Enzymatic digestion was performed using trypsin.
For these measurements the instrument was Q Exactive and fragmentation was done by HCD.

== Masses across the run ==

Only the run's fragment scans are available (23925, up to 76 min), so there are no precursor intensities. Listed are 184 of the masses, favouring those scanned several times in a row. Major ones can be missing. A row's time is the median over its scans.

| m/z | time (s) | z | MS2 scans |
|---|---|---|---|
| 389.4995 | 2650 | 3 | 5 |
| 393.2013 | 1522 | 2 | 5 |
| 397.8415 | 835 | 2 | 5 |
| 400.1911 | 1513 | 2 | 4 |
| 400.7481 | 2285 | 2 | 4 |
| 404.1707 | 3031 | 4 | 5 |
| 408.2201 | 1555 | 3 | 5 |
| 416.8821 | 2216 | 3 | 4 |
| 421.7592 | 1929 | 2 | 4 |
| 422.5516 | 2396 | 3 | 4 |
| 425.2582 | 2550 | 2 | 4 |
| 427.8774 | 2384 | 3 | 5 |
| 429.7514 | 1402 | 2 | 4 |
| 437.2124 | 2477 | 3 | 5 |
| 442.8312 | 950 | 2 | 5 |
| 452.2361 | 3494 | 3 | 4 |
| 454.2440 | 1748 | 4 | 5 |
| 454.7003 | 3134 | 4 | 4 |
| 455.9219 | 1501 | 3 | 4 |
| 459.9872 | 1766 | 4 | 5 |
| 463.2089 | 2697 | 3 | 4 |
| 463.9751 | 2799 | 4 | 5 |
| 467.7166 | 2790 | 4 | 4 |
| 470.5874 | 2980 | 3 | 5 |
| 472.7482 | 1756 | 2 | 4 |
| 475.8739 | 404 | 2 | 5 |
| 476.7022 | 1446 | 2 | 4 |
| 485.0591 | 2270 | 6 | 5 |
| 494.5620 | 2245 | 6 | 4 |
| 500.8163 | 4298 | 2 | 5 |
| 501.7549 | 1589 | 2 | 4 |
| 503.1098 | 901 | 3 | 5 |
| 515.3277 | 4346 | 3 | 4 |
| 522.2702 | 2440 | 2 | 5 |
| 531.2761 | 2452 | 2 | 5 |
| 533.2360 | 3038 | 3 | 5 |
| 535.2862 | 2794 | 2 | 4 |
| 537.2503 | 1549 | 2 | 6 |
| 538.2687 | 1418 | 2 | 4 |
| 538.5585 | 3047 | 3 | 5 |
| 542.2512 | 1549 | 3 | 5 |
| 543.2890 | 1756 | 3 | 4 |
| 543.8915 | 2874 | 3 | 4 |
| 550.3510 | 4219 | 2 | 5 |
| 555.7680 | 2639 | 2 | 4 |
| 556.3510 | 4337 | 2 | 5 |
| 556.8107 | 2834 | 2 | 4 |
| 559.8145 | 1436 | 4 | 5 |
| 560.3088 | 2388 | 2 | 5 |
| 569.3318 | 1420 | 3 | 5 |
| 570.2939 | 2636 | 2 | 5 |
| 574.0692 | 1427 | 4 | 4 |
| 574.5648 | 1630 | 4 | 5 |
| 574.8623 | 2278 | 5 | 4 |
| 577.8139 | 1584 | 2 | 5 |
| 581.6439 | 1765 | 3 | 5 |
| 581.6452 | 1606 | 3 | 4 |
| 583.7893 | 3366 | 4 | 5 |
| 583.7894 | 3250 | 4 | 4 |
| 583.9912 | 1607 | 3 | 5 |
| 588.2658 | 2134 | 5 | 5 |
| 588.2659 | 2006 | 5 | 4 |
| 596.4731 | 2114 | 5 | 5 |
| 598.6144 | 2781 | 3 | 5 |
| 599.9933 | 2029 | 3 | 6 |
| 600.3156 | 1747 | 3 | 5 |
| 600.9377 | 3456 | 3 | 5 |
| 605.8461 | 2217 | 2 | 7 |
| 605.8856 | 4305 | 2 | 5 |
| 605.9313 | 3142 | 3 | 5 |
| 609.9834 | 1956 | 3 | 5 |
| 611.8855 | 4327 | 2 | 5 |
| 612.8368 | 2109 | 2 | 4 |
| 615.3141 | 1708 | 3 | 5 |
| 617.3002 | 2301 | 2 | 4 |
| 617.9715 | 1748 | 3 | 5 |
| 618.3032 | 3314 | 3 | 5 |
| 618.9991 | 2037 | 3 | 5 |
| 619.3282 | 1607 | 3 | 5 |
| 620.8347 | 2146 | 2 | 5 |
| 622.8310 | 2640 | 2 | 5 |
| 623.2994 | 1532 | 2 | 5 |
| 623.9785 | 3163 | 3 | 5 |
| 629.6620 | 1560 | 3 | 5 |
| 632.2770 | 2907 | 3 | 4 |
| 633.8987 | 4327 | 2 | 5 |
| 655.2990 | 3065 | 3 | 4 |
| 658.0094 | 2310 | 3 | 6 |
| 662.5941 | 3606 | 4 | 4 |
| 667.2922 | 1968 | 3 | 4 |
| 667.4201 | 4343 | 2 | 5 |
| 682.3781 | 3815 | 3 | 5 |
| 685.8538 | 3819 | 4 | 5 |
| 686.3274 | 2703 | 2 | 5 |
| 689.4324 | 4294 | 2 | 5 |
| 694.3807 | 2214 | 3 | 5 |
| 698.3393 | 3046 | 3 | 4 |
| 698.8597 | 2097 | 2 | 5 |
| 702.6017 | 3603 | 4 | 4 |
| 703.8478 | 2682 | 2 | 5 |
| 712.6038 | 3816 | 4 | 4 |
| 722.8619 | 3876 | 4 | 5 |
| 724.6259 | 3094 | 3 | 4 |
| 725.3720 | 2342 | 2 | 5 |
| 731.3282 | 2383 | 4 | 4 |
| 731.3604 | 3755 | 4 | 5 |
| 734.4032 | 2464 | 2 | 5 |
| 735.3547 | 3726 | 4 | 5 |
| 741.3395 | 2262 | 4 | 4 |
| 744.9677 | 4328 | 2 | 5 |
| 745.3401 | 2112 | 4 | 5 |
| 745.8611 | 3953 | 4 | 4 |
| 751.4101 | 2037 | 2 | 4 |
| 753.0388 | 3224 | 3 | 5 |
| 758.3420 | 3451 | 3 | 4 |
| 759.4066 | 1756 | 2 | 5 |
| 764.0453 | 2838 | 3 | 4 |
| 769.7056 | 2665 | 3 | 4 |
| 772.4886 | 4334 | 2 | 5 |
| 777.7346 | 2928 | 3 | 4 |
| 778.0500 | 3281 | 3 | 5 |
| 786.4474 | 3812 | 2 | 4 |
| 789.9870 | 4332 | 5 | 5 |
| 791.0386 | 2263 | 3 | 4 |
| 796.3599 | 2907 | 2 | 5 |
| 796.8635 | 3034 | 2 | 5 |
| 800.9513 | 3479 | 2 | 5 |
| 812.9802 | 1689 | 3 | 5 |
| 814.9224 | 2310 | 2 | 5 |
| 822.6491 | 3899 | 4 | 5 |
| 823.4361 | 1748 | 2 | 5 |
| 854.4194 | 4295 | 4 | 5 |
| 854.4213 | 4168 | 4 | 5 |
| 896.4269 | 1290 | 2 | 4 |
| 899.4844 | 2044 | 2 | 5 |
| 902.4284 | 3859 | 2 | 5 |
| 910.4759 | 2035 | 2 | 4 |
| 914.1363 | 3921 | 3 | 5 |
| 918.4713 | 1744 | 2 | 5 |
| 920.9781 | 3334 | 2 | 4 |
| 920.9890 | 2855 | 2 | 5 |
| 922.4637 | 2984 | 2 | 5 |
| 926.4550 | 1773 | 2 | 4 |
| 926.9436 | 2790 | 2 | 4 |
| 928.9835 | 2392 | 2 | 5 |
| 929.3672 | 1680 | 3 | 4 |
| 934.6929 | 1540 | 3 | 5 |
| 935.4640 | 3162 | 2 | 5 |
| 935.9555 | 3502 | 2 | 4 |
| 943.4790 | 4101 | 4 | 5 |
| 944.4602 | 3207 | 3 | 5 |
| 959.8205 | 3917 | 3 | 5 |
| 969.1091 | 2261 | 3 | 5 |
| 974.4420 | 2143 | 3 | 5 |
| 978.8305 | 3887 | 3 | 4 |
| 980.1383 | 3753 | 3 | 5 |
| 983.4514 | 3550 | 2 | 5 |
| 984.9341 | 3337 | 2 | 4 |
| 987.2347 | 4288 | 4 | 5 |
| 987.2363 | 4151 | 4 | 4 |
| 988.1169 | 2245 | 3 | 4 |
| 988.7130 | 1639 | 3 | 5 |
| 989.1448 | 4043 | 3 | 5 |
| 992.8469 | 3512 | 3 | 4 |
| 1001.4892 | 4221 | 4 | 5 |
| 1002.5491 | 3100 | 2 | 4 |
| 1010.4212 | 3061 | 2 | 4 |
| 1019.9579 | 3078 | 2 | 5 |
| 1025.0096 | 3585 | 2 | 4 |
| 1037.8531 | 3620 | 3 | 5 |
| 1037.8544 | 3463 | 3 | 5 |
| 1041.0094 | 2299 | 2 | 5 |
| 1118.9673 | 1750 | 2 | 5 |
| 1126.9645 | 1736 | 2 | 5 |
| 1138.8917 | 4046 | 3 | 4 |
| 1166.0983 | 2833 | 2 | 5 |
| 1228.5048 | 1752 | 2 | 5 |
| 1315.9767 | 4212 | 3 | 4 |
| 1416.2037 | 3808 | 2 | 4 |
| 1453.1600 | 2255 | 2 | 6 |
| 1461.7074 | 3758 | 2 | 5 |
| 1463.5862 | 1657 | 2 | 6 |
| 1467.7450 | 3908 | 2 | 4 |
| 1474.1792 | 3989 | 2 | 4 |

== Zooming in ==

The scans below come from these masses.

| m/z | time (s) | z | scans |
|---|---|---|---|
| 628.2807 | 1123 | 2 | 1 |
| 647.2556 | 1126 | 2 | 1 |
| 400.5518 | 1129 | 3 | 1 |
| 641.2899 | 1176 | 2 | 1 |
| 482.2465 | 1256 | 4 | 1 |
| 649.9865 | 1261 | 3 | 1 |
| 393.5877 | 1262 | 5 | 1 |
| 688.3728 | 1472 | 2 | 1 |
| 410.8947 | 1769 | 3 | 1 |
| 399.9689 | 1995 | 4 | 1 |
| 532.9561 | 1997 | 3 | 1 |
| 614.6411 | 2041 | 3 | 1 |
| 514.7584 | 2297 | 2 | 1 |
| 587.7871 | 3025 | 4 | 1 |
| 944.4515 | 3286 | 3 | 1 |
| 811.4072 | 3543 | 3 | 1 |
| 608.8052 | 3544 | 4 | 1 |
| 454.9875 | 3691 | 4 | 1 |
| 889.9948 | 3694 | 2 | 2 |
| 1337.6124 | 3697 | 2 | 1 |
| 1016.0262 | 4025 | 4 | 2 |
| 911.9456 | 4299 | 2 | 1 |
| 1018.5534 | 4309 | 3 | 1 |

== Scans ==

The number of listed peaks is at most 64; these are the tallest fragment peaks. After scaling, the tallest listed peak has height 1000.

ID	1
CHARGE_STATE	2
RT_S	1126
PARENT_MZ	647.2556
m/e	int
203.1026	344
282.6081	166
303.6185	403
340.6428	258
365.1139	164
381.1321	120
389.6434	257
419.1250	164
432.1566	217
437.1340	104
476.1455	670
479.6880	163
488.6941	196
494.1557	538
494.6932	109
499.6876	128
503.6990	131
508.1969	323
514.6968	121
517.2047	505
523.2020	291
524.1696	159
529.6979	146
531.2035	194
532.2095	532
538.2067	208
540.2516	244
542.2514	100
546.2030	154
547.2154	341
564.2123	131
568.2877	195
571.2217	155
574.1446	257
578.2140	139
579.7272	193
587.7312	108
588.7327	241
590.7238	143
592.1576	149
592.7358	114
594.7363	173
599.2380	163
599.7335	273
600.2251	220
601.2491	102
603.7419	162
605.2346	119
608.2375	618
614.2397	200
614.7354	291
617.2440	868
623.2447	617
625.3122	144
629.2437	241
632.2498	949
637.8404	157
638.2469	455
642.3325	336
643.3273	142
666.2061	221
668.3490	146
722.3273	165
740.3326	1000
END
First choice: AEGPGRGDEPSPS with a calcium ion in place of two protons (+37.947 Da); the site is not settled
How sure: 0.90
Fragment ions:
| m/z | ion |
|---|---|
| 740.3326 | b8 |
| 638.2469 | prec-H2O(2+) |
| 203.1026 | y2 |
| 547.2154 | y11(2+) |
| 538.2067 | y11-H2O(2+) |
| 568.2877 | b6 |
| 594.7363 | b12(2+) |
| 722.3273 | b8-H2O |
| 546.2030 | b11(2+) |
| 625.3122 | b7 |

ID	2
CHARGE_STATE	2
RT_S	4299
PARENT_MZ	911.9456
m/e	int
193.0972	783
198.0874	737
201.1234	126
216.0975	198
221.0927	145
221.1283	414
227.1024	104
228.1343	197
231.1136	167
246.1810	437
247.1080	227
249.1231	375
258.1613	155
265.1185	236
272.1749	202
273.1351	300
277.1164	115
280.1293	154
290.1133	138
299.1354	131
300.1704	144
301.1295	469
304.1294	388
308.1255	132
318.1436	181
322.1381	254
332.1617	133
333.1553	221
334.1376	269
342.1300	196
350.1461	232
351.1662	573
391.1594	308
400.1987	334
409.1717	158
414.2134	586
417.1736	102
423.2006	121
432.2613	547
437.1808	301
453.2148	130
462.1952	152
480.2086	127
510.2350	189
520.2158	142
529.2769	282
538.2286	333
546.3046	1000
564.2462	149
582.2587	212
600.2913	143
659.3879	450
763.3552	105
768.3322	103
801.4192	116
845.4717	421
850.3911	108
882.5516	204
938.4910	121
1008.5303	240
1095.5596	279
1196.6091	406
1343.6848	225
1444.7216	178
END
First choice: ASGYTFTSYWINWVK
How sure: 0.99
Fragment ions:
| m/z | ion |
|---|---|
| 546.3046 | y4 |
| 198.0874 | b3-H2O |
| 414.2134 | internal-WIN |
| 432.2613 | y3 |
| 659.3879 | y5 |
| 246.1810 | y2 |
| 845.4717 | y6 |
| 1196.6091 | y9 |
| 304.1294 | internal-GYT-H2O |
| 400.1987 | internal-NWV |
| 538.2286 | internal-TSYW |
| 437.1808 | internal-SYW |
| 529.2769 | y4-NH3 |
| 1095.5596 | y8 |
| 322.1381 | internal-GYT |
| 1008.5303 | y7 |
| 1343.6848 | y10 |
| 216.0975 | b3 |
| 1444.7216 | y11 |
| 409.1717 | internal-SGYT |
| 462.1952 | b5-H2O |
| 600.2913 | internal-WINW |
| 290.1133 | internal-SGY-H2O |
| 308.1255 | internal-SGY |
| 480.2086 | b5 |

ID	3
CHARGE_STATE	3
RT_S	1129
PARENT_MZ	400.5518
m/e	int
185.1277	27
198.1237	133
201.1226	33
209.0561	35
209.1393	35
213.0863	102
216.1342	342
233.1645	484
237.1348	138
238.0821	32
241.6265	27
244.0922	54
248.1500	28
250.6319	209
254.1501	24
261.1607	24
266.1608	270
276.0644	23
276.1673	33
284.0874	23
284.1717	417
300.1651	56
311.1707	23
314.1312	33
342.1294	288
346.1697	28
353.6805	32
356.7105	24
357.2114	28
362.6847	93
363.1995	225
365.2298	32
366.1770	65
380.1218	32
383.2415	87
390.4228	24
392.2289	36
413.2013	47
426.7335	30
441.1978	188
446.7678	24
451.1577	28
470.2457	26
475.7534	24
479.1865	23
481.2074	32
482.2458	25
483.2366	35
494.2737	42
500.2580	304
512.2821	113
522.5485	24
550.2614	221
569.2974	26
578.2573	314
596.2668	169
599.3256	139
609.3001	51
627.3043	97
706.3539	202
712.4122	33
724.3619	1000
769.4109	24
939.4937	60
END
First choice: FISKPN(+0.98)EVHK
How sure: 0.99
Fragment ions:
| m/z | ion |
|---|---|
| 724.3619 | y6 |
| 233.1645 | a2 |
| 284.1717 | y2 |
| 578.2573 | internal-PN(+0.98)EVH |
| 342.1294 | internal-PN(+0.98)E |
| 266.1608 | y2-H2O |
| 706.3539 | y6-H2O |
| 441.1978 | internal-PN(+0.98)EV |
| 512.2821 | y4 |
| 627.3043 | y5 |
| 362.6847 | y6(2+) |
| 383.2415 | y3 |
| 366.1770 | internal-EVH |
| 939.4937 | y8 |
| 609.3001 | y5-H2O |
| 494.2737 | y4-H2O |
| 365.2298 | y3-H2O |
| 353.6805 | y6-H2O(2+) |
| 481.2074 | internal-N(+0.98)EVH |
| 426.7335 | y7(2+) |
| 470.2457 | y8(2+) |
| 261.1607 | b2 |

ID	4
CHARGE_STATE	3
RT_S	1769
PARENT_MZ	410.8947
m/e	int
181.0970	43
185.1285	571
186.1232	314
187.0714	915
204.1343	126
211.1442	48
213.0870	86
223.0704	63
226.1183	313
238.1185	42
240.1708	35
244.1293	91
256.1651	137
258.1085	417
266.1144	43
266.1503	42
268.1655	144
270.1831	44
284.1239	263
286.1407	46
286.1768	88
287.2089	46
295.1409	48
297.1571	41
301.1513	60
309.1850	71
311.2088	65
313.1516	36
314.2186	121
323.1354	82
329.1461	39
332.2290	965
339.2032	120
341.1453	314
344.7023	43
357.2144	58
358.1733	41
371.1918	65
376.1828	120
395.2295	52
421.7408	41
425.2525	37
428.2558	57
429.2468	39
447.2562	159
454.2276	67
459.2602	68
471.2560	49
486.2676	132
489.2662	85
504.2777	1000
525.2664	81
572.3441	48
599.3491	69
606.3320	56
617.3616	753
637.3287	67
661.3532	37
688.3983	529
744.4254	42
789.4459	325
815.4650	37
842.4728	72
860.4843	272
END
First choice: DAALATALGDKK(+57.02)
How sure: 0.60
Other contenders: DAALATALGDK(+57.02)K (0.10)
Fragment ions under the best match:
| m/z | ion |
|---|---|
| 504.2777 | y4 |
| 332.2290 | y2 |
| 187.0714 | b2 |
| 617.3616 | y5 |
| 185.1285 | internal-AL |
| 688.3983 | y6 |
| 258.1085 | b3 |
| 789.4459 | y7 |
| 186.1232 | y1-H2O |
| 860.4843 | y8 |
| 447.2562 | y3 |
| 268.1655 | internal-LAT-H2O |
| 256.1651 | internal-AAL |
| 486.2676 | y4-H2O |
| 204.1343 | y1 |
| 314.2186 | y2-H2O |
| 244.1293 | y4-NH3(2+) |
| 286.1768 | internal-LAT |
| 525.2664 | b6-H2O |
| 842.4728 | y8-H2O |
| 309.1850 | y5(2+) |
| 599.3491 | y5-H2O |
| 371.1918 | b4 |
| 301.1513 | internal-GDK |
| 357.2144 | internal-ALAT |
| 395.2295 | y7(2+) |
| 286.1407 | internal-LGD |
| 344.7023 | y6(2+) |
| 421.7408 | y8-H2O(2+) |
| 429.2468 | y3-H2O |

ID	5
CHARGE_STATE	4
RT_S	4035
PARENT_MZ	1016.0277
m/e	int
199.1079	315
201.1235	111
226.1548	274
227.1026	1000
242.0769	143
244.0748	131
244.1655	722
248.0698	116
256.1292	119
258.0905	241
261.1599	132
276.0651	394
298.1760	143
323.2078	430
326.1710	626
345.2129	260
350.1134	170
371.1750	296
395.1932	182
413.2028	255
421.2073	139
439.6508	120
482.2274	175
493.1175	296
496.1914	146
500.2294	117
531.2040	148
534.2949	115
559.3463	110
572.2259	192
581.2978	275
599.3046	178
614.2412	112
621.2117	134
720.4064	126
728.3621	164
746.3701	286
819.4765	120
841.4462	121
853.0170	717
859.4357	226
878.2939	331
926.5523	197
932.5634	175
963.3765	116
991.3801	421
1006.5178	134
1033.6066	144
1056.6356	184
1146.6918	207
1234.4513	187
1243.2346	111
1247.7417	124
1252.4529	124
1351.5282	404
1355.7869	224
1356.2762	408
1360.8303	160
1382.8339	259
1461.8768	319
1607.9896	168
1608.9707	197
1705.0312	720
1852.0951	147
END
First choice: DC(+57.02)GC(+57.02)KPC(+57.02)IC(+57.02)TVPEVSSVFIFPPKPK(+57.02)DVLTITLTPK
How sure: 0.25
Other contenders: DC(+57.02)GC(+57.02)KPC(+57.02)IC(+57.02)TVPEVSSVFIFPPKPKD(+57.02)VLTITLTPK (0.05)
Fragment ions under the best match:
| m/z | ion |
|---|---|
| 227.1026 | internal-PE |
| 244.1655 | y2 |
| 1705.0312 | y15 |
| 853.0170 | y15(2+) |
| 326.1710 | internal-VPE |
| 323.2078 | internal-PPK |
| 991.3801 | b8 |
| 1351.5282 | b11 |
| 276.0651 | b2 |
| 878.2939 | b7 |
| 199.1079 | internal-TP |
| 371.1750 | internal-PC(+57.02)I |
| 493.1175 | b4 |
| 226.1548 | y2-H2O |
| 345.2129 | y3 |
| 1382.8339 | y12 |
| 413.2028 | internal-PEVS |
| 258.0905 | internal-PC(+57.02) |
| 1355.7869 | y24(2+) |
| 926.5523 | y16(2+) |
| 1234.4513 | b10-H2O |
| 1056.6356 | y18(2+) |
| 599.3046 | internal-PEVSSV |
| 1607.9896 | y14 |
| 531.2040 | internal-PC(+57.02)IC(+57.02) |
| 1852.0951 | y16 |
| 496.1914 | b8(2+) |
| 298.1760 | internal-TVP |
| 421.2073 | internal-SSVF |
| 621.2117 | b5 |
| 261.1599 | internal-FI |
| 720.4064 | internal-PPKPK(+57.02)D |
| 1252.4529 | b10 |
| 439.6508 | b7(2+) |
| 248.0698 | a2 |
| 201.1235 | internal-TV |
| 559.3463 | y5 |

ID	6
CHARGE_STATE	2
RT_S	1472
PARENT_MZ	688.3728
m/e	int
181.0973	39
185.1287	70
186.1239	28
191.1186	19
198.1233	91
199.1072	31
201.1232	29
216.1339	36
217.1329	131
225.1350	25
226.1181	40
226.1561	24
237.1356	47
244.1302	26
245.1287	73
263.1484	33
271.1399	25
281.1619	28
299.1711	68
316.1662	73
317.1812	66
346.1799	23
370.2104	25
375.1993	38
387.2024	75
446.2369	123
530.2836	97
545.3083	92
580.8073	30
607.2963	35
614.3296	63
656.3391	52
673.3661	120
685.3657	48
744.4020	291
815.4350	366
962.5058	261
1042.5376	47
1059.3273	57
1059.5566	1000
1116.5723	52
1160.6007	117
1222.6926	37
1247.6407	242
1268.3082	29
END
First choice: KSTPFAAQVAAER
How sure: 0.99
Fragment ions:
| m/z | ion |
|---|---|
| 1059.5566 | y10 |
| 815.4350 | y8 |
| 744.4020 | y7 |
| 962.5058 | y9 |
| 1247.6407 | y12 |
| 217.1329 | internal-PF-CO |
| 446.2369 | y4 |
| 673.3661 | y6 |
| 1160.6007 | y11 |
| 530.2836 | y10(2+) |
| 545.3083 | y5 |
| 198.1233 | b2-H2O |
| 387.2024 | internal-PFAA |
| 245.1287 | internal-PF |
| 316.1662 | internal-PFA |
| 299.1711 | b3-H2O |
| 317.1812 | b3 |
| 614.3296 | b6-H2O |
| 656.3391 | y6-NH3 |
| 685.3657 | b7-H2O |
| 1042.5376 | y10-NH3 |
| 375.1993 | y3 |
| 216.1339 | b2 |
| 199.1072 | b2-NH3 |
| 580.8073 | y11(2+) |
| 271.1399 | internal-AAQ |
| 370.2104 | internal-AAQV |

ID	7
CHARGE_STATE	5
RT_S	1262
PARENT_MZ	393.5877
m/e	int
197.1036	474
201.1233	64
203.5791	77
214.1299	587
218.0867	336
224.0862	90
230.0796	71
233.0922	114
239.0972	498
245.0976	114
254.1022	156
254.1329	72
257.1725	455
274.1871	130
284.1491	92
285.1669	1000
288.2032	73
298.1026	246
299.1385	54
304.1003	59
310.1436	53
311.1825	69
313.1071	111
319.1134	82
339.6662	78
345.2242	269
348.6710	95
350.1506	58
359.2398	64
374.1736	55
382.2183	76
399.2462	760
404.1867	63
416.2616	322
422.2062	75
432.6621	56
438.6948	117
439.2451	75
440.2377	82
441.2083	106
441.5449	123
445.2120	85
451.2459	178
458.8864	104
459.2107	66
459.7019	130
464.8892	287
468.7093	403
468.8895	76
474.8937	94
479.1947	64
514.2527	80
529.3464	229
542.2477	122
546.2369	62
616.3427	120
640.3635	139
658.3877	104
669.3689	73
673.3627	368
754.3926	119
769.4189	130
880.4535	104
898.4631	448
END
First choice: GRAPC(+57.02)AGPSREEELAAVR, carrying a calcium ion in place of two protons (+37.947 Da) at an undetermined site
How sure: 0.90
Fragment ions:
| m/z | ion |
|---|---|
| 285.1669 | b3 |
| 214.1299 | b2 |
| 197.1036 | b2-NH3 |
| 257.1725 | a3 |
| 468.7093 | y8-H2O(2+) |
| 416.2616 | y4 |
| 345.2242 | y3 |
| 529.3464 | y5 |
| 274.1871 | y2 |
| 769.4189 | y7-H2O |
| 542.2477 | b5 |
| 658.3877 | y6 |
| 474.8937 | y13(3+) |
| 514.2527 | a5 |
| 382.2183 | b4 |
| 479.1947 | b13(3+) |

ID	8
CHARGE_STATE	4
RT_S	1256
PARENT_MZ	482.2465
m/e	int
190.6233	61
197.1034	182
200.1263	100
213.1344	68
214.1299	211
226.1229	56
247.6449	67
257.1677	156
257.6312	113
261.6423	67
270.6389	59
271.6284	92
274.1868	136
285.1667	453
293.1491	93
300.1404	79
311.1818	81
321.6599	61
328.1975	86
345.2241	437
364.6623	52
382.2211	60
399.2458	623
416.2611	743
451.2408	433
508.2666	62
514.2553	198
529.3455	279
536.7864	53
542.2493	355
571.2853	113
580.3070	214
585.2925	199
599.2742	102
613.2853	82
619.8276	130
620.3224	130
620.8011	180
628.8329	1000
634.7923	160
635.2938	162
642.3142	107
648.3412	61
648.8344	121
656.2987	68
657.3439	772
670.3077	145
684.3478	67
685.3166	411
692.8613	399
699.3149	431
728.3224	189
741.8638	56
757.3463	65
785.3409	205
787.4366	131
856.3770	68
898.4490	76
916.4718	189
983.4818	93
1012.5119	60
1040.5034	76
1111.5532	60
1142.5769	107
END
Compared with scan 7, the neutral mass is about 37.95 Da lighter. The peaks in common include that scan's b2, b3, b4, b5, y2, y3, y4 and y5.
First choice: GRAPC(+57.02)AGPSREEELAAVR
How sure: 0.99
Fragment ions:
| m/z | ion |
|---|---|
| 628.8329 | y11(2+) |
| 657.3439 | y12(2+) |
| 416.2611 | y4 |
| 285.1667 | b3 |
| 345.2241 | y3 |
| 699.3149 | b13(2+) |
| 692.8613 | y13(2+) |
| 542.2493 | b5 |
| 529.3455 | y5 |
| 580.3070 | y10(2+) |
| 214.1299 | b2 |
| 585.2925 | a6 |
| 514.2553 | a5 |
| 916.4718 | y8 |
| 728.3224 | internal-PSREEE |
| 197.1034 | b2-NH3 |
| 635.2938 | b12(2+) 13C |
| 634.7923 | b12(2+) |
| 670.3077 | b7 |
| 274.1868 | y2 |
| 787.4366 | y7 |
| 620.3224 | y11-NH3(2+) |
| 619.8276 | y11-H2O(2+) |
| 648.8344 | y12-NH3(2+) |
| 642.3142 | a7 |
| 1142.5769 | y10-NH3 |
| 599.2742 | internal-PSREE |
| 271.6284 | b5(2+) |
| 328.1975 | y3-NH3 |
| 613.2853 | b6 |
| 684.3478 | y13-NH3(2+) |
| 648.3412 | y12-H2O(2+) |
| 382.2211 | b4 |
| 536.7864 | y9(2+) |

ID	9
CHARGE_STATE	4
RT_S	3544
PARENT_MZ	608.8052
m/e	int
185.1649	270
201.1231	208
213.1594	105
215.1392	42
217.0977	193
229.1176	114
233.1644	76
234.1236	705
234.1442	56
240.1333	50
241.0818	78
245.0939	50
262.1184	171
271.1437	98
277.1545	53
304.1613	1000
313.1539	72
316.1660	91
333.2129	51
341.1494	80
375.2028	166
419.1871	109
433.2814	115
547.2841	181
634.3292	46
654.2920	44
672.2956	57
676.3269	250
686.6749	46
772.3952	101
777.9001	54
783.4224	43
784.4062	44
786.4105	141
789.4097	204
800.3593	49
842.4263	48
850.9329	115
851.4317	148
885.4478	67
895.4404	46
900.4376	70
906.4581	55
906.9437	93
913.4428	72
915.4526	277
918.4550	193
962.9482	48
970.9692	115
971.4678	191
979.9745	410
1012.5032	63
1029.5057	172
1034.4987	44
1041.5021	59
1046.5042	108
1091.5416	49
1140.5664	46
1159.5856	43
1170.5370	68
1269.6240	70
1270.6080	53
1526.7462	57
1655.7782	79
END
First choice: NFLVEEEQRQLQELEKDER
How sure: 0.99
Fragment ions:
| m/z | ion |
|---|---|
| 304.1613 | y2 |
| 234.1236 | a2 |
| 979.9745 | y15(2+) |
| 915.4526 | y14(2+) |
| 185.1649 | internal-LV-CO |
| 676.3269 | y5 |
| 201.1231 | internal-VE-CO |
| 789.4097 | y6 |
| 918.4550 | y7 |
| 971.4678 | y15-NH3(2+) |
| 547.2841 | y4 |
| 1029.5057 | y16(2+) |
| 262.1184 | b2 |
| 375.2028 | b3 |
| 851.4317 | y13(2+) 13C |
| 786.4105 | y12(2+) |
| 850.9329 | y13(2+) |
| 970.9692 | y15-H2O(2+) |
| 229.1176 | internal-VE |
| 419.1871 | y3 |
| 1046.5042 | y8 |
| 213.1594 | internal-LV |
| 906.9437 | y14-NH3(2+) |
| 900.4376 | y7-H2O |
| 777.9001 | y12-NH3(2+) |
| 245.0939 | b2-NH3 |
| 842.4263 | y13-NH3(2+) |
| 686.6749 | y16(3+) |
| 1159.5856 | y9 |

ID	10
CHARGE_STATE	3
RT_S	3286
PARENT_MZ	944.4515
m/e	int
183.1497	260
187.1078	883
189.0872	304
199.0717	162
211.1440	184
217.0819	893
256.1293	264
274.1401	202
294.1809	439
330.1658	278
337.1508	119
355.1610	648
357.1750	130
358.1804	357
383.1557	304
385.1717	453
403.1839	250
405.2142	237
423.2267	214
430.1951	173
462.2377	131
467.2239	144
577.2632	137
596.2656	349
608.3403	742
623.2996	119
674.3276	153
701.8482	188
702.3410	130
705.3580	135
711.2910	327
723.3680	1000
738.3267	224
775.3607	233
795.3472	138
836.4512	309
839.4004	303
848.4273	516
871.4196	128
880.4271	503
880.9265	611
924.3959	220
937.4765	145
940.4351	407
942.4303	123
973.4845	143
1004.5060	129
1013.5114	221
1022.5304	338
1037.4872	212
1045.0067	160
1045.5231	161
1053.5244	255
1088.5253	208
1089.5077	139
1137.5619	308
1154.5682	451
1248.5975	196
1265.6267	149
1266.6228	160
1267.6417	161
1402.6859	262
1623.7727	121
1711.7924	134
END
First choice: QHC(+57.02)AYTIAKYGMSMYVLGMAEEFK selected as M+3
How sure: 0.50
Fragment ions:
| m/z | ion |
|---|---|
| 294.1809 | y2 |
| 405.2142 | y3-H2O |
| 423.2267 | y3 |
| 942.4303 | y16(2+) |
| 623.2996 | y5 |

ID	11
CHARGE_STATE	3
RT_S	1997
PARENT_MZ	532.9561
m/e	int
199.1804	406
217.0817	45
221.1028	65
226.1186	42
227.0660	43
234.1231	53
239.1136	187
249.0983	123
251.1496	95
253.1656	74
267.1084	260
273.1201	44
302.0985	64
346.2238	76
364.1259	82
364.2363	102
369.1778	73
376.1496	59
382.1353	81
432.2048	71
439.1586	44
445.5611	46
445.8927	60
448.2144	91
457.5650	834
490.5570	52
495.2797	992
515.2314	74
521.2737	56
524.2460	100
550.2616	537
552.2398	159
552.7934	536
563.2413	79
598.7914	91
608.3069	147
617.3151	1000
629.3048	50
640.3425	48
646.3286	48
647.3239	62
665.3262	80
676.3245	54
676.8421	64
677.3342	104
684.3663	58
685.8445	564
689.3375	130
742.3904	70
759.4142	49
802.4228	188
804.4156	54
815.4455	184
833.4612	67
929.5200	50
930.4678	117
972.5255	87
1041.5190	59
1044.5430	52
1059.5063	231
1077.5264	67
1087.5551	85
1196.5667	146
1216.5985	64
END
First choice: LIHEDGIIRPYDR
How sure: 0.99
Fragment ions:
| m/z | ion |
|---|---|
| 617.3151 | y10(2+) |
| 495.2797 | y8(2+) |
| 457.5650 | y11(3+) |
| 685.8445 | y11(2+) |
| 550.2616 | y4 |
| 552.7934 | y9(2+) |
| 199.1804 | a2 |
| 267.1084 | internal-HE |
| 802.4228 | y6-NH3 |
| 239.1136 | internal-HE-CO |
| 608.3069 | b5 |
| 689.3375 | y5-NH3 |
| 249.0983 | internal-HE-H2O |
| 677.3342 | y11-NH3(2+) |
| 364.2363 | b3 |
| 251.1496 | internal-IH |
| 972.5255 | y8-NH3 |
| 1087.5551 | y9-NH3 |
| 364.1259 | internal-HED-H2O |
| 382.1353 | internal-HED |
| 665.3262 | b6 |
| 346.2238 | b3-H2O |
| 742.3904 | y12(2+) |
| 1216.5985 | y10-NH3 |
| 676.8421 | y11-H2O(2+) |
| 302.0985 | internal-EDG |
| 376.1496 | internal-PYD |
| 439.1586 | internal-HEDG |
| 273.1201 | y2-NH3 |

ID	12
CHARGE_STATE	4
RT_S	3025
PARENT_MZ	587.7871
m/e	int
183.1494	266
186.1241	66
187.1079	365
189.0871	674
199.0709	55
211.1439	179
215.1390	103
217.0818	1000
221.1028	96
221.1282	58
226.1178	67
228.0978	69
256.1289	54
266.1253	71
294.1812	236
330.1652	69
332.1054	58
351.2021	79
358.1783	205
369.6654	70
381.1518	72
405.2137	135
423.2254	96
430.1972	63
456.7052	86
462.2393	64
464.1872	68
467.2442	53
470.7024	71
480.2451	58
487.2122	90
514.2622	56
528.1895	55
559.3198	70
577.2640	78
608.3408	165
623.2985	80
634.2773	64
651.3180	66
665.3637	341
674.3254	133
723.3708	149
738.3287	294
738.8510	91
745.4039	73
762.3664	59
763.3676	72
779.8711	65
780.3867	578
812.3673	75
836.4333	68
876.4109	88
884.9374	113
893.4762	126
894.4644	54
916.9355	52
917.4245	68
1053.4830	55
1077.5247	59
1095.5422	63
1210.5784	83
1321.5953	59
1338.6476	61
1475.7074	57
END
First choice: none found

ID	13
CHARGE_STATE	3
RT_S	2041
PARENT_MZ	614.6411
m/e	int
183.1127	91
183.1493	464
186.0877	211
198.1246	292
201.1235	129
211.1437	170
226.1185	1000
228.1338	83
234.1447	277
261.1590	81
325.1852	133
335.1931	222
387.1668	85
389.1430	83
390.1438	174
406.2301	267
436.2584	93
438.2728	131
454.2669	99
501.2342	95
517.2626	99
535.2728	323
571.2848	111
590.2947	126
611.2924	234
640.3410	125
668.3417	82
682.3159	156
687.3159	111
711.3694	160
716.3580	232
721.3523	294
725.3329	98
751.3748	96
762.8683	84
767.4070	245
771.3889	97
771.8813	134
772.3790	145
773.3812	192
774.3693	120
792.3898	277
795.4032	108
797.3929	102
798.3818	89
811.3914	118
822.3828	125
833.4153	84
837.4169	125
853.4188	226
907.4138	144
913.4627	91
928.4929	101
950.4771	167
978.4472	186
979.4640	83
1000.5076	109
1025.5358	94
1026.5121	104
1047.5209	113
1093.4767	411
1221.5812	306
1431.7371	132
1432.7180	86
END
First choice: ANPQPIKDADAWEATSK
How sure: 0.99
Fragment ions:
| m/z | ion |
|---|---|
| 1093.4767 | y10 |
| 535.2728 | y5 |
| 1221.5812 | y11 |
| 721.3523 | y6 |
| 234.1447 | y2 |
| 792.3898 | y7 |
| 406.2301 | y4 |
| 611.2924 | y11(2+) |
| 716.3580 | y13(2+) |
| 335.1931 | y3 |
| 186.0877 | b2 |
| 978.4472 | y9 |
| 772.3790 | y14-NH3(2+) 13C |
| 907.4138 | y8 |
| 771.8813 | y14-NH3(2+) |
| 517.2626 | y5-H2O |
| 454.2669 | internal-PIKD |
| 771.3889 | y14-H2O(2+) |
| 436.2584 | internal-PQPI |
| 387.1668 | internal-AWE |

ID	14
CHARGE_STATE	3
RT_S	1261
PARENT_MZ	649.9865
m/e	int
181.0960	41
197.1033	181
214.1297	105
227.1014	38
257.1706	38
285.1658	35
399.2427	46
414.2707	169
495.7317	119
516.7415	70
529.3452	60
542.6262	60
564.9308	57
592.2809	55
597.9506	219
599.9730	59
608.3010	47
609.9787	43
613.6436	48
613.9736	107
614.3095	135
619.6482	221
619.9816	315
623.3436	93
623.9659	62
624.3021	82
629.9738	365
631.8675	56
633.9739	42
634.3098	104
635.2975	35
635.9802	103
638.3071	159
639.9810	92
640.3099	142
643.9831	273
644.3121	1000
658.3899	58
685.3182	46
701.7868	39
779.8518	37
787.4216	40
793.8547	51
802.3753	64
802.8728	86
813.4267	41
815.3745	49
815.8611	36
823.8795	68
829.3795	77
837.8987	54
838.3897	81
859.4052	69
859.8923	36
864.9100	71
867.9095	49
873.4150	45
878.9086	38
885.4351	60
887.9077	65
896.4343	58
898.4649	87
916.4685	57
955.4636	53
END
First choice: none found

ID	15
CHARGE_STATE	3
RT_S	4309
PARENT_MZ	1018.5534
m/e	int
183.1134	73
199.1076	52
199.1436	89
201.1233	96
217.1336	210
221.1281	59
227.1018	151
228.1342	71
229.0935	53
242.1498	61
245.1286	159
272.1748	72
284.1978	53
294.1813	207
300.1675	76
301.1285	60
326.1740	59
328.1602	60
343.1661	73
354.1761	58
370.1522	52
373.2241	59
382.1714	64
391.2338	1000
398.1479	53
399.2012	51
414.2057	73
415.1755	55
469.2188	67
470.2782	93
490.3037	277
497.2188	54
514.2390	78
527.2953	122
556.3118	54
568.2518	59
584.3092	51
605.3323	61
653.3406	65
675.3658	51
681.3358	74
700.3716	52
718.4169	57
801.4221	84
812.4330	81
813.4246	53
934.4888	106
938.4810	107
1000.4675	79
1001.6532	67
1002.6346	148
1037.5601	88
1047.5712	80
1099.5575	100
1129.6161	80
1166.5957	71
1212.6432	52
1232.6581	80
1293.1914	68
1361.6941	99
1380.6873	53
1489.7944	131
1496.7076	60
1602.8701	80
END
First choice: LGIWGGNVALDNLQIKENALSELDVPFK
How sure: 0.99
Fragment ions:
| m/z | ion |
|---|---|
| 391.2338 | y3 |
| 490.3037 | y4 |
| 217.1336 | internal-PF-CO |
| 294.1813 | y2 |
| 245.1286 | internal-PF |
| 1489.7944 | y13 |
| 527.2953 | b5 |
| 934.4888 | y8 |
| 1361.6941 | y12 |
| 201.1233 | internal-LS |
| 470.2782 | b4 |
| 1047.5712 | y9 |
| 1232.6581 | y11 |
| 1602.8701 | y14 |
| 681.3358 | b7-NH3 |
| 183.1134 | internal-LS-H2O |
| 228.1342 | internal-NL |
| 605.3323 | y5 |
| 242.1498 | internal-LQ |
| 301.1285 | internal-WGG |
| 328.1602 | internal-GGNV |
| 373.2241 | y3-H2O |
| 718.4169 | y6 |
| 415.1755 | internal-WGGN |
| 284.1978 | b3 |
| 229.0935 | internal-GGN |

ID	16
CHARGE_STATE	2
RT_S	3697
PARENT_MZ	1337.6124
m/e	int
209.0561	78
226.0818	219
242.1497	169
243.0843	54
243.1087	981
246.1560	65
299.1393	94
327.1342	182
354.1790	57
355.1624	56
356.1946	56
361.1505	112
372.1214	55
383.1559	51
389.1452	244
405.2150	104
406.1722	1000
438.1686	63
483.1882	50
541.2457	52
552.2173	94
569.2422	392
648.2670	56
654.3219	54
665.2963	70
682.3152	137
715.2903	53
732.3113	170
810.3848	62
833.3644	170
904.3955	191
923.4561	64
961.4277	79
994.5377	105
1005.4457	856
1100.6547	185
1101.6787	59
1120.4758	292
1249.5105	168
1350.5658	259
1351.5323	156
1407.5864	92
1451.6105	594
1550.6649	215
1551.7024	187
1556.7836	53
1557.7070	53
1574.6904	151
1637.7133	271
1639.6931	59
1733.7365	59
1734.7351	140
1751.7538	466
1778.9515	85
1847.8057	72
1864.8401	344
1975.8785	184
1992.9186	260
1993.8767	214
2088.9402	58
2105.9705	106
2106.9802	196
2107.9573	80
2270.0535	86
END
First choice: NQYYLQLNSVTTEDTATYYC(+57.02)AR
How sure: 0.99
Fragment ions:
| m/z | ion |
|---|---|
| 406.1722 | b3 |
| 243.1087 | b2 |
| 1005.4457 | y8 |
| 1451.6105 | y12 |
| 1751.7538 | y15 |
| 569.2422 | b4 |
| 1864.8401 | y16 |
| 1120.4758 | y9 |
| 1637.7133 | y14 |
| 1992.9186 | y17 |
| 1350.5658 | y11 |
| 389.1452 | b3-NH3 |
| 226.0818 | b2-NH3 |
| 1550.6649 | y13 |
| 2106.9802 | b18 13C |
| 904.3955 | y7 |
| 1975.8785 | y17-NH3 |
| 327.1342 | internal-YY |
| 732.3113 | y5 |
| 833.3644 | y6 |
| 242.1497 | internal-LQ |
| 1249.5105 | y10 |
| 1734.7351 | y15-NH3 |
| 682.3152 | b5 |
| 2105.9705 | b18 |
| 405.2150 | internal-YLQ |
| 299.1393 | internal-YY-CO |
| 552.2173 | b4-NH3 |
| 1847.8057 | y16-NH3 |
| 665.2963 | b5-NH3 |
| 246.1560 | y2 |
| 923.4561 | b7 |
| 810.3848 | b6 |
| 1733.7365 | y15-H2O |
| 2088.9402 | b18-NH3 |
| 356.1946 | internal-QLN |
| 654.3219 | a5 |
| 715.2903 | y5-NH3 |

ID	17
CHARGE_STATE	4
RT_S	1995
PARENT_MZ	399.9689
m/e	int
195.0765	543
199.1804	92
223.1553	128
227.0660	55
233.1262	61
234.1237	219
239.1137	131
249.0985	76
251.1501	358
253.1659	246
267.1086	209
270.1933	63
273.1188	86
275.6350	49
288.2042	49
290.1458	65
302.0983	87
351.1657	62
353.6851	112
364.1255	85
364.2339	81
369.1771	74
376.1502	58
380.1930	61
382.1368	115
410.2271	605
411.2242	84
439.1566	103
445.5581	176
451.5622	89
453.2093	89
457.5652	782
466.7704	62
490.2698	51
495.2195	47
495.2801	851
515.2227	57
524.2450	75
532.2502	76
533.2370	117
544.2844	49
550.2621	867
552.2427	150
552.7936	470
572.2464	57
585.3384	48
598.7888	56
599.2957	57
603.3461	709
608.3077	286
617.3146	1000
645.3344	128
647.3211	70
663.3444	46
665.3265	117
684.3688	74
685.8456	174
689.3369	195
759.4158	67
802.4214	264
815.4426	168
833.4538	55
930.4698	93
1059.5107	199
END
Same neutral mass as scan 11, at another charge and at about the same time. Recurring here: that scan's b5, b6, y4, y8(2+), y9(2+), y10(2+), y11(2+) and y11(3+).
First choice: LIHEDGIIRPYDR
How sure: 0.99
Fragment ions:
| m/z | ion |
|---|---|
| 617.3146 | y10(2+) |
| 550.2621 | y4 |
| 495.2801 | y8(2+) |
| 457.5652 | y11(3+) |
| 410.2271 | y6(2+) |
| 552.7936 | y9(2+) |
| 251.1501 | internal-IH |
| 608.3077 | b5 |
| 802.4214 | y6-NH3 |
| 267.1086 | internal-HE |
| 689.3369 | y5-NH3 |
| 685.8456 | y11(2+) |
| 239.1137 | internal-HE-CO |
| 223.1553 | internal-IH-CO |
| 665.3265 | b6 |
| 533.2370 | y4-NH3 |
| 382.1368 | internal-HED |
| 353.6851 | y5(2+) |
| 439.1566 | internal-HEDG |
| 199.1804 | a2 |
| 453.2093 | y3 |
| 302.0983 | internal-EDG |
| 273.1188 | y2-NH3 |
| 364.1255 | internal-HED-H2O |
| 364.2339 | b3 |
| 532.2502 | y4-H2O |
| 249.0985 | internal-HE-H2O |
| 647.3211 | b6-H2O |
| 290.1458 | y2 |
| 270.1933 | internal-IR |
| 466.7704 | y7(2+) |
| 380.1930 | internal-IHE |
| 376.1502 | internal-PYD |
| 275.6350 | y4(2+) |
| 544.2844 | y9-NH3(2+) |
| 495.2195 | internal-IHED |

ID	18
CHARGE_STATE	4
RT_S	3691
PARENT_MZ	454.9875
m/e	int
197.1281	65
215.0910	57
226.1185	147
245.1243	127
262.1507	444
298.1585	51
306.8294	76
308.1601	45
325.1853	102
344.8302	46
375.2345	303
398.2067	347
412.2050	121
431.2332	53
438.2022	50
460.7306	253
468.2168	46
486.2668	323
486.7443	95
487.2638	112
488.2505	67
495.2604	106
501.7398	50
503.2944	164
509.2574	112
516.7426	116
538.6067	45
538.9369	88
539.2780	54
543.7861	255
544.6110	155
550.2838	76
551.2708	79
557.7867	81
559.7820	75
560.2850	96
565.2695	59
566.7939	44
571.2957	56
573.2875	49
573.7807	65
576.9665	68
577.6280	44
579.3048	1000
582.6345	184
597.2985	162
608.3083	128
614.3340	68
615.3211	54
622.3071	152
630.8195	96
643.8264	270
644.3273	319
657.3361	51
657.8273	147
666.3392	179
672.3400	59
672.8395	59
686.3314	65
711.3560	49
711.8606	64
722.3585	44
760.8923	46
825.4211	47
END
First choice: APQVYILPPPAEQLSR with a calcium ion in place of two protons (+37.947 Da); the site is not settled
How sure: 0.90
Fragment ions:
| m/z | ion |
|---|---|
| 262.1507 | y2 |
| 486.2668 | y4-NH3 |
| 375.2345 | y3 |
| 503.2944 | y4 |
| 245.1243 | y2-NH3 |
| 516.7426 | y9(2+) |
| 325.1853 | internal-PQV |
| 488.2505 | internal-PQVY |
| 711.8606 | y12(2+) 13C |
| 573.2875 | y10(2+) |
| 711.3560 | y12(2+) |
| 760.8923 | y13(2+) |
| 468.2168 | y8(2+) |

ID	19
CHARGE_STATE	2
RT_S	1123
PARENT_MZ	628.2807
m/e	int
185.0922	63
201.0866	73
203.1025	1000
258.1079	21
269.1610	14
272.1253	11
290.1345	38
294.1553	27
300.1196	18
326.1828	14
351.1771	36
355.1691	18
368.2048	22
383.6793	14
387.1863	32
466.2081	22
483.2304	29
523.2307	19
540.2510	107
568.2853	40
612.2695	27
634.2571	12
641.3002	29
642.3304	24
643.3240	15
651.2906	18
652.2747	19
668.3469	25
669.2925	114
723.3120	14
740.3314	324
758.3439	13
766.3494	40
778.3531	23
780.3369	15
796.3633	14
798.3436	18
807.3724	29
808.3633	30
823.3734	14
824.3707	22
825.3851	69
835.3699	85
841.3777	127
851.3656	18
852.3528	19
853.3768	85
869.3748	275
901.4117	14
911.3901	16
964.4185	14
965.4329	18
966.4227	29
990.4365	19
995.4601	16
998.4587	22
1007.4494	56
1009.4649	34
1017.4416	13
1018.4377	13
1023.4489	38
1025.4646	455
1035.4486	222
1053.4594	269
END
Against scan 1, the neutral mass is about 37.95 Da lighter. Recurring here: that scan's b6, b8 and y2.
First choice: AEGPGRGDEPSPS
How sure: 0.99
Fragment ions:
| m/z | ion |
|---|---|
| 203.1025 | y2 |
| 1025.4646 | a11 |
| 740.3314 | b8 |
| 869.3748 | b9 |
| 1053.4594 | b11 |
| 1035.4486 | b11-H2O |
| 841.3777 | a9 |
| 201.0866 | b2 |
| 185.0922 | y2-H2O |
| 568.2853 | b6 |
| 290.1345 | y3 |
| 387.1863 | y4 |
| 483.2304 | internal-PGRGD |
| 966.4227 | b10 |
| 612.2695 | internal-PGRGDE |
| 998.4587 | y10 |
| 368.2048 | internal-GPGR |
| 258.1079 | b3 |
| 852.3528 | b9-NH3 |
| 851.3656 | b9-H2O |
| 723.3120 | b8-NH3 |
| 272.1253 | y3-H2O |

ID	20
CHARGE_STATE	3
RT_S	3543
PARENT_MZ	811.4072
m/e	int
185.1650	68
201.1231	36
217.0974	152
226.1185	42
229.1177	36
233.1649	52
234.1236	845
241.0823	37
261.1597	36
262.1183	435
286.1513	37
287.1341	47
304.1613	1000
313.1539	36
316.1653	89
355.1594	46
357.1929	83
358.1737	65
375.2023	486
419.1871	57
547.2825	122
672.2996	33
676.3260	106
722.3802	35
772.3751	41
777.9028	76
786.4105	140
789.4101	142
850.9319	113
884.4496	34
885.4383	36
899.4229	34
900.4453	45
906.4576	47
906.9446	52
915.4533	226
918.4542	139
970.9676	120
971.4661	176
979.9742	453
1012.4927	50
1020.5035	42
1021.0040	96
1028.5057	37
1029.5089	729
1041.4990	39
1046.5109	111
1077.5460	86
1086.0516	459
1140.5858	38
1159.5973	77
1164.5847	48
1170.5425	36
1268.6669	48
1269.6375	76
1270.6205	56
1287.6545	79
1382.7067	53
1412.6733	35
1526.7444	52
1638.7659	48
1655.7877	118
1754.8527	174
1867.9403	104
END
The same neutral mass as scan 9, at another charge and at about the same time. The peaks in common include that scan's y7, y8, y9, y12(2+), y13(2+), y14(2+), y15(2+) and y16(2+).
First choice: NFLVEEEQRQLQELEKDER
How sure: 0.99
Fragment ions:
| m/z | ion |
|---|---|
| 304.1613 | y2 |
| 234.1236 | a2 |
| 1029.5089 | y16(2+) |
| 375.2023 | b3 |
| 1086.0516 | y17(2+) |
| 979.9742 | y15(2+) |
| 262.1183 | b2 |
| 915.4533 | y14(2+) |
| 971.4661 | y15-H2O(2+) 13C |
| 789.4101 | y6 |
| 786.4105 | y12(2+) |
| 918.4542 | y7 |
| 547.2825 | y4 |
| 970.9676 | y15-H2O(2+) |
| 850.9319 | y13(2+) |
| 1046.5109 | y8 |
| 676.3260 | y5 |
| 1021.0040 | y16-NH3(2+) |
| 1077.5460 | y17-NH3(2+) |
| 357.1929 | b3-H2O |
| 1287.6545 | y10 |
| 1159.5973 | y9 |
| 777.9028 | y12-NH3(2+) |
| 1269.6375 | y10-H2O |
| 358.1737 | b3-NH3 |
| 419.1871 | y3 |
| 1270.6205 | y10-NH3 |
| 906.9446 | y14-NH3(2+) |
| 233.1649 | internal-FL-CO |
| 287.1341 | y2-NH3 |
| 900.4453 | y7-H2O |
| 1020.5035 | y16-H2O(2+) |
| 1028.5057 | y8-H2O |
| 286.1513 | y2-H2O |
| 261.1597 | internal-FL |
| 229.1177 | internal-VE |
| 201.1231 | internal-VE-CO |
| 722.3802 | y11(2+) |

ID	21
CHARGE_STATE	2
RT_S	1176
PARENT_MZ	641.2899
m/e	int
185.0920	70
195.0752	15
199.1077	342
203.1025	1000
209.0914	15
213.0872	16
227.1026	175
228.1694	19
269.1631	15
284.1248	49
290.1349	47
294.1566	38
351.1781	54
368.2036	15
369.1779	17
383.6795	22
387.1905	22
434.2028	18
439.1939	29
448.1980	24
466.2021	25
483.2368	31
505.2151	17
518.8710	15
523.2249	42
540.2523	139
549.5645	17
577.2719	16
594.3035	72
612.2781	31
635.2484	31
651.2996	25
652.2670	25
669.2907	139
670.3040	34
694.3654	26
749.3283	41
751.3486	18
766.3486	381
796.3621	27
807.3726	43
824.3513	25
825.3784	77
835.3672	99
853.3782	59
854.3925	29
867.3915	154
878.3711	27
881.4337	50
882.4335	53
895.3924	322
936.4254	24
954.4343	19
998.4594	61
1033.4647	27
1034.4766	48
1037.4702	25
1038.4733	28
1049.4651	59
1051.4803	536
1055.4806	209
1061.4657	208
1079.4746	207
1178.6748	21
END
Compared with scan 19, this peptide measures about 26.02 Da heavier. The peaks in common include that scan's y2, y3, y4 and y10. Moved by the same mass: scan 19's b2 to 227.1026, b3 to 284.1248, b6 to 594.3035, b8 to 766.3486, b9 to 895.3924.
First choice: (+26.02)-AEGPGRGDEPSPS
How sure: 0.75
Fragment ions:
| m/z | ion |
|---|---|
| 203.1025 | y2 |
| 1051.4803 | a11 |
| 766.3486 | b8 |
| 199.1077 | a2 |
| 895.3924 | b9 |
| 1055.4806 | y11 |
| 1061.4657 | b11-H2O |
| 1079.4746 | b11 |
| 227.1026 | b2 |
| 867.3915 | a9 |
| 594.3035 | b6 |
| 185.0920 | y2-H2O |
| 998.4594 | y10 |
| 284.1248 | b3 |
| 290.1349 | y3 |
| 749.3283 | b8-NH3 |
| 612.2781 | internal-PGRGDE |
| 439.1939 | b9-H2O(2+) |
| 1038.4733 | y11-H2O 13C |
| 878.3711 | b9-NH3 |
| 1037.4702 | y11-H2O |
| 448.1980 | b9(2+) |
| 383.6795 | b8(2+) |
| 387.1905 | y4 |
| 369.1779 | y4-H2O |
| 577.2719 | b6-NH3 |
| 368.2036 | internal-GPGR |
| 209.0914 | b2-H2O |

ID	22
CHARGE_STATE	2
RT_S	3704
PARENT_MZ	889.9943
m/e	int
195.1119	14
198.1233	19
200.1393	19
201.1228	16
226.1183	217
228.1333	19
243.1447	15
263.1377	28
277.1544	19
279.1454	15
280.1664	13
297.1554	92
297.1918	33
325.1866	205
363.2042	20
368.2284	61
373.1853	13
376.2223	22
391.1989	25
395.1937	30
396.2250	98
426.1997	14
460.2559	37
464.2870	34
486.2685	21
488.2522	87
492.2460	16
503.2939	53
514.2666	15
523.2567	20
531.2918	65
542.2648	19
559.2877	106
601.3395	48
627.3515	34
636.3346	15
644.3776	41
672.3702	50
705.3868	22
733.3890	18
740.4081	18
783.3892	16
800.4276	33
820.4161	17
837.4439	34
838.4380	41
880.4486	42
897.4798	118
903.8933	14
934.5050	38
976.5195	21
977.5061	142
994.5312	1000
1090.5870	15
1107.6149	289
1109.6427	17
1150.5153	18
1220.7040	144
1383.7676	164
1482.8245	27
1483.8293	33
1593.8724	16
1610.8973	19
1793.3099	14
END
First choice: APQVYILPPPAEQLSR
How sure: 0.99
Fragment ions:
| m/z | ion |
|---|---|
| 994.5312 | y9 |
| 1107.6149 | y10 |
| 226.1183 | internal-PQ |
| 325.1866 | internal-PQV |
| 1383.7676 | y12 |
| 1220.7040 | y11 |
| 977.5061 | y9-NH3 |
| 897.4798 | y8 |
| 559.2877 | b5 |
| 396.2250 | b4 |
| 297.1554 | b3 |
| 488.2522 | internal-PQVY |
| 531.2918 | a5 |
| 368.2284 | a4 |
| 503.2939 | y4 |
| 672.3702 | b6 |
| 880.4486 | y8-NH3 |
| 644.3776 | a6 |
| 1483.8293 | y13 13C |
| 800.4276 | y7 |
| 395.1937 | internal-PPAE |
| 263.1377 | internal-VY |
| 1482.8245 | y13 |
| 391.1989 | internal-QVY |
| 376.2223 | internal-VYI |
| 486.2685 | y4-NH3 |
| 976.5195 | y9-H2O |
| 363.2042 | internal-PPPA |
| 542.2648 | b5-NH3 |
| 198.1233 | internal-PQ-CO |
| 228.1333 | internal-QV |
| 200.1393 | internal-QV-CO |
| 1610.8973 | y14 |
| 277.1544 | internal-YI |
| 492.2460 | internal-PPPAE |
| 1593.8724 | y14-NH3 |
| 201.1228 | internal-LS |
| 279.1454 | b3-H2O |
| 1090.5870 | y10-NH3 |
| 636.3346 | internal-PPAEQL |
| 195.1119 | internal-PP |
| 426.1997 | internal-PAEQ |

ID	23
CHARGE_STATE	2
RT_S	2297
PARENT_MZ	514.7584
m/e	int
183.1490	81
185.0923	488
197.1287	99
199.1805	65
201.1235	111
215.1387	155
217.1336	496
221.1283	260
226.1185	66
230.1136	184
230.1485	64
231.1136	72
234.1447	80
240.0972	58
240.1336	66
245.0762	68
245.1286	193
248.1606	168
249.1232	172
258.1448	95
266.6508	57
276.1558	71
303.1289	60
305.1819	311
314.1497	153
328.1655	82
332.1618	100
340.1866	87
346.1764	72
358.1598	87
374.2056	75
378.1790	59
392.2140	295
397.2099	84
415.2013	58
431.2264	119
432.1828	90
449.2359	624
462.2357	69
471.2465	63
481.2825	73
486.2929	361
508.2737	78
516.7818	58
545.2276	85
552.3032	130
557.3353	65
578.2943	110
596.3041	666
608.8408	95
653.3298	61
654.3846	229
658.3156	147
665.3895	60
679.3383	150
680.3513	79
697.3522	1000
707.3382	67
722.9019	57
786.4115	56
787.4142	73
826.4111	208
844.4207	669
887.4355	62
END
First choice: SPFTFGSGTK
How sure: 0.99
Fragment ions:
| m/z | ion |
|---|---|
| 697.3522 | y7 |
| 844.4207 | y8 |
| 596.3041 | y6 |
| 449.2359 | y5 |
| 217.1336 | internal-PF-CO |
| 185.0923 | b2 |
| 305.1819 | y3 |
| 392.2140 | y4 |
| 221.1283 | internal-FT-CO |
| 826.4111 | y8-H2O |
| 245.1286 | internal-PF |
| 249.1232 | internal-FT |
| 248.1606 | y2 |
| 314.1497 | b3-H2O |
| 679.3383 | y7-H2O |
| 431.2264 | y5-H2O |
| 578.2943 | y6-H2O |
| 332.1618 | b3 |
| 328.1655 | internal-PFT-H2O |
| 374.2056 | y4-H2O |
| 346.1764 | internal-PFT |
| 231.1136 | internal-FT-H2O |
| 462.2357 | y9-H2O(2+) |
| 230.1485 | y2-H2O |
| 303.1289 | internal-GSGT |
| 415.2013 | b4-H2O |

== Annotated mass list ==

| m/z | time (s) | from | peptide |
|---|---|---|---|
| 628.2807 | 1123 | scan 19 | AEGPGRGDEPSPS |
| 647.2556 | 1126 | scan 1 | AEGPGRGDEPSPS and a calcium ion in place of two protons (+37.947 Da), position not fixed by the fragments |
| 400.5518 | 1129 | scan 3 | FISKPN(+0.98)EVHK |
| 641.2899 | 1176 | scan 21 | (+26.02)-AEGPGRGDEPSPS (uncertain) |
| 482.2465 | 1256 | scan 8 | GRAPC(+57.02)AGPSREEELAAVR |
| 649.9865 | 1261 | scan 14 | unassigned |
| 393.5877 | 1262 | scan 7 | GRAPC(+57.02)AGPSREEELAAVR with a calcium ion in place of two protons (+37.947 Da); the site is not settled |
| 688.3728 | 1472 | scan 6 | KSTPFAAQVAAER |
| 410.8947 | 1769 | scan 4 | DAALATALGDKK(+57.02) (uncertain) |
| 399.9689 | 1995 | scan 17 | LIHEDGIIRPYDR |
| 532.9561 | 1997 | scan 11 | LIHEDGIIRPYDR |
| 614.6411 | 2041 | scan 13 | ANPQPIKDADAWEATSK |
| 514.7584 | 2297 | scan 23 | SPFTFGSGTK |
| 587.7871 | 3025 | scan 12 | unassigned |
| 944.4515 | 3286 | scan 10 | QHC(+57.02)AYTIAKYGMSMYVLGMAEEFK selected as M+3 (only a guess) |
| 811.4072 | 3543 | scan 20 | NFLVEEEQRQLQELEKDER |
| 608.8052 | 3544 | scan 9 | NFLVEEEQRQLQELEKDER |
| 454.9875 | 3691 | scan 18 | APQVYILPPPAEQLSR and a calcium ion in place of two protons (+37.947 Da), position not fixed by the fragments |
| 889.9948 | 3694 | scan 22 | APQVYILPPPAEQLSR |
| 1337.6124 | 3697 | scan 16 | NQYYLQLNSVTTEDTATYYC(+57.02)AR |
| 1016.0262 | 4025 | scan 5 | DC(+57.02)GC(+57.02)KPC(+57.02)IC(+57.02)TVPEVSSVFIFPPKPK(+57.02)DVLTITLTPK (only a guess) |
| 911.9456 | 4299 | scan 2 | ASGYTFTSYWINWVK |
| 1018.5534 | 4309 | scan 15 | LGIWGGNVALDNLQIKENALSELDVPFK |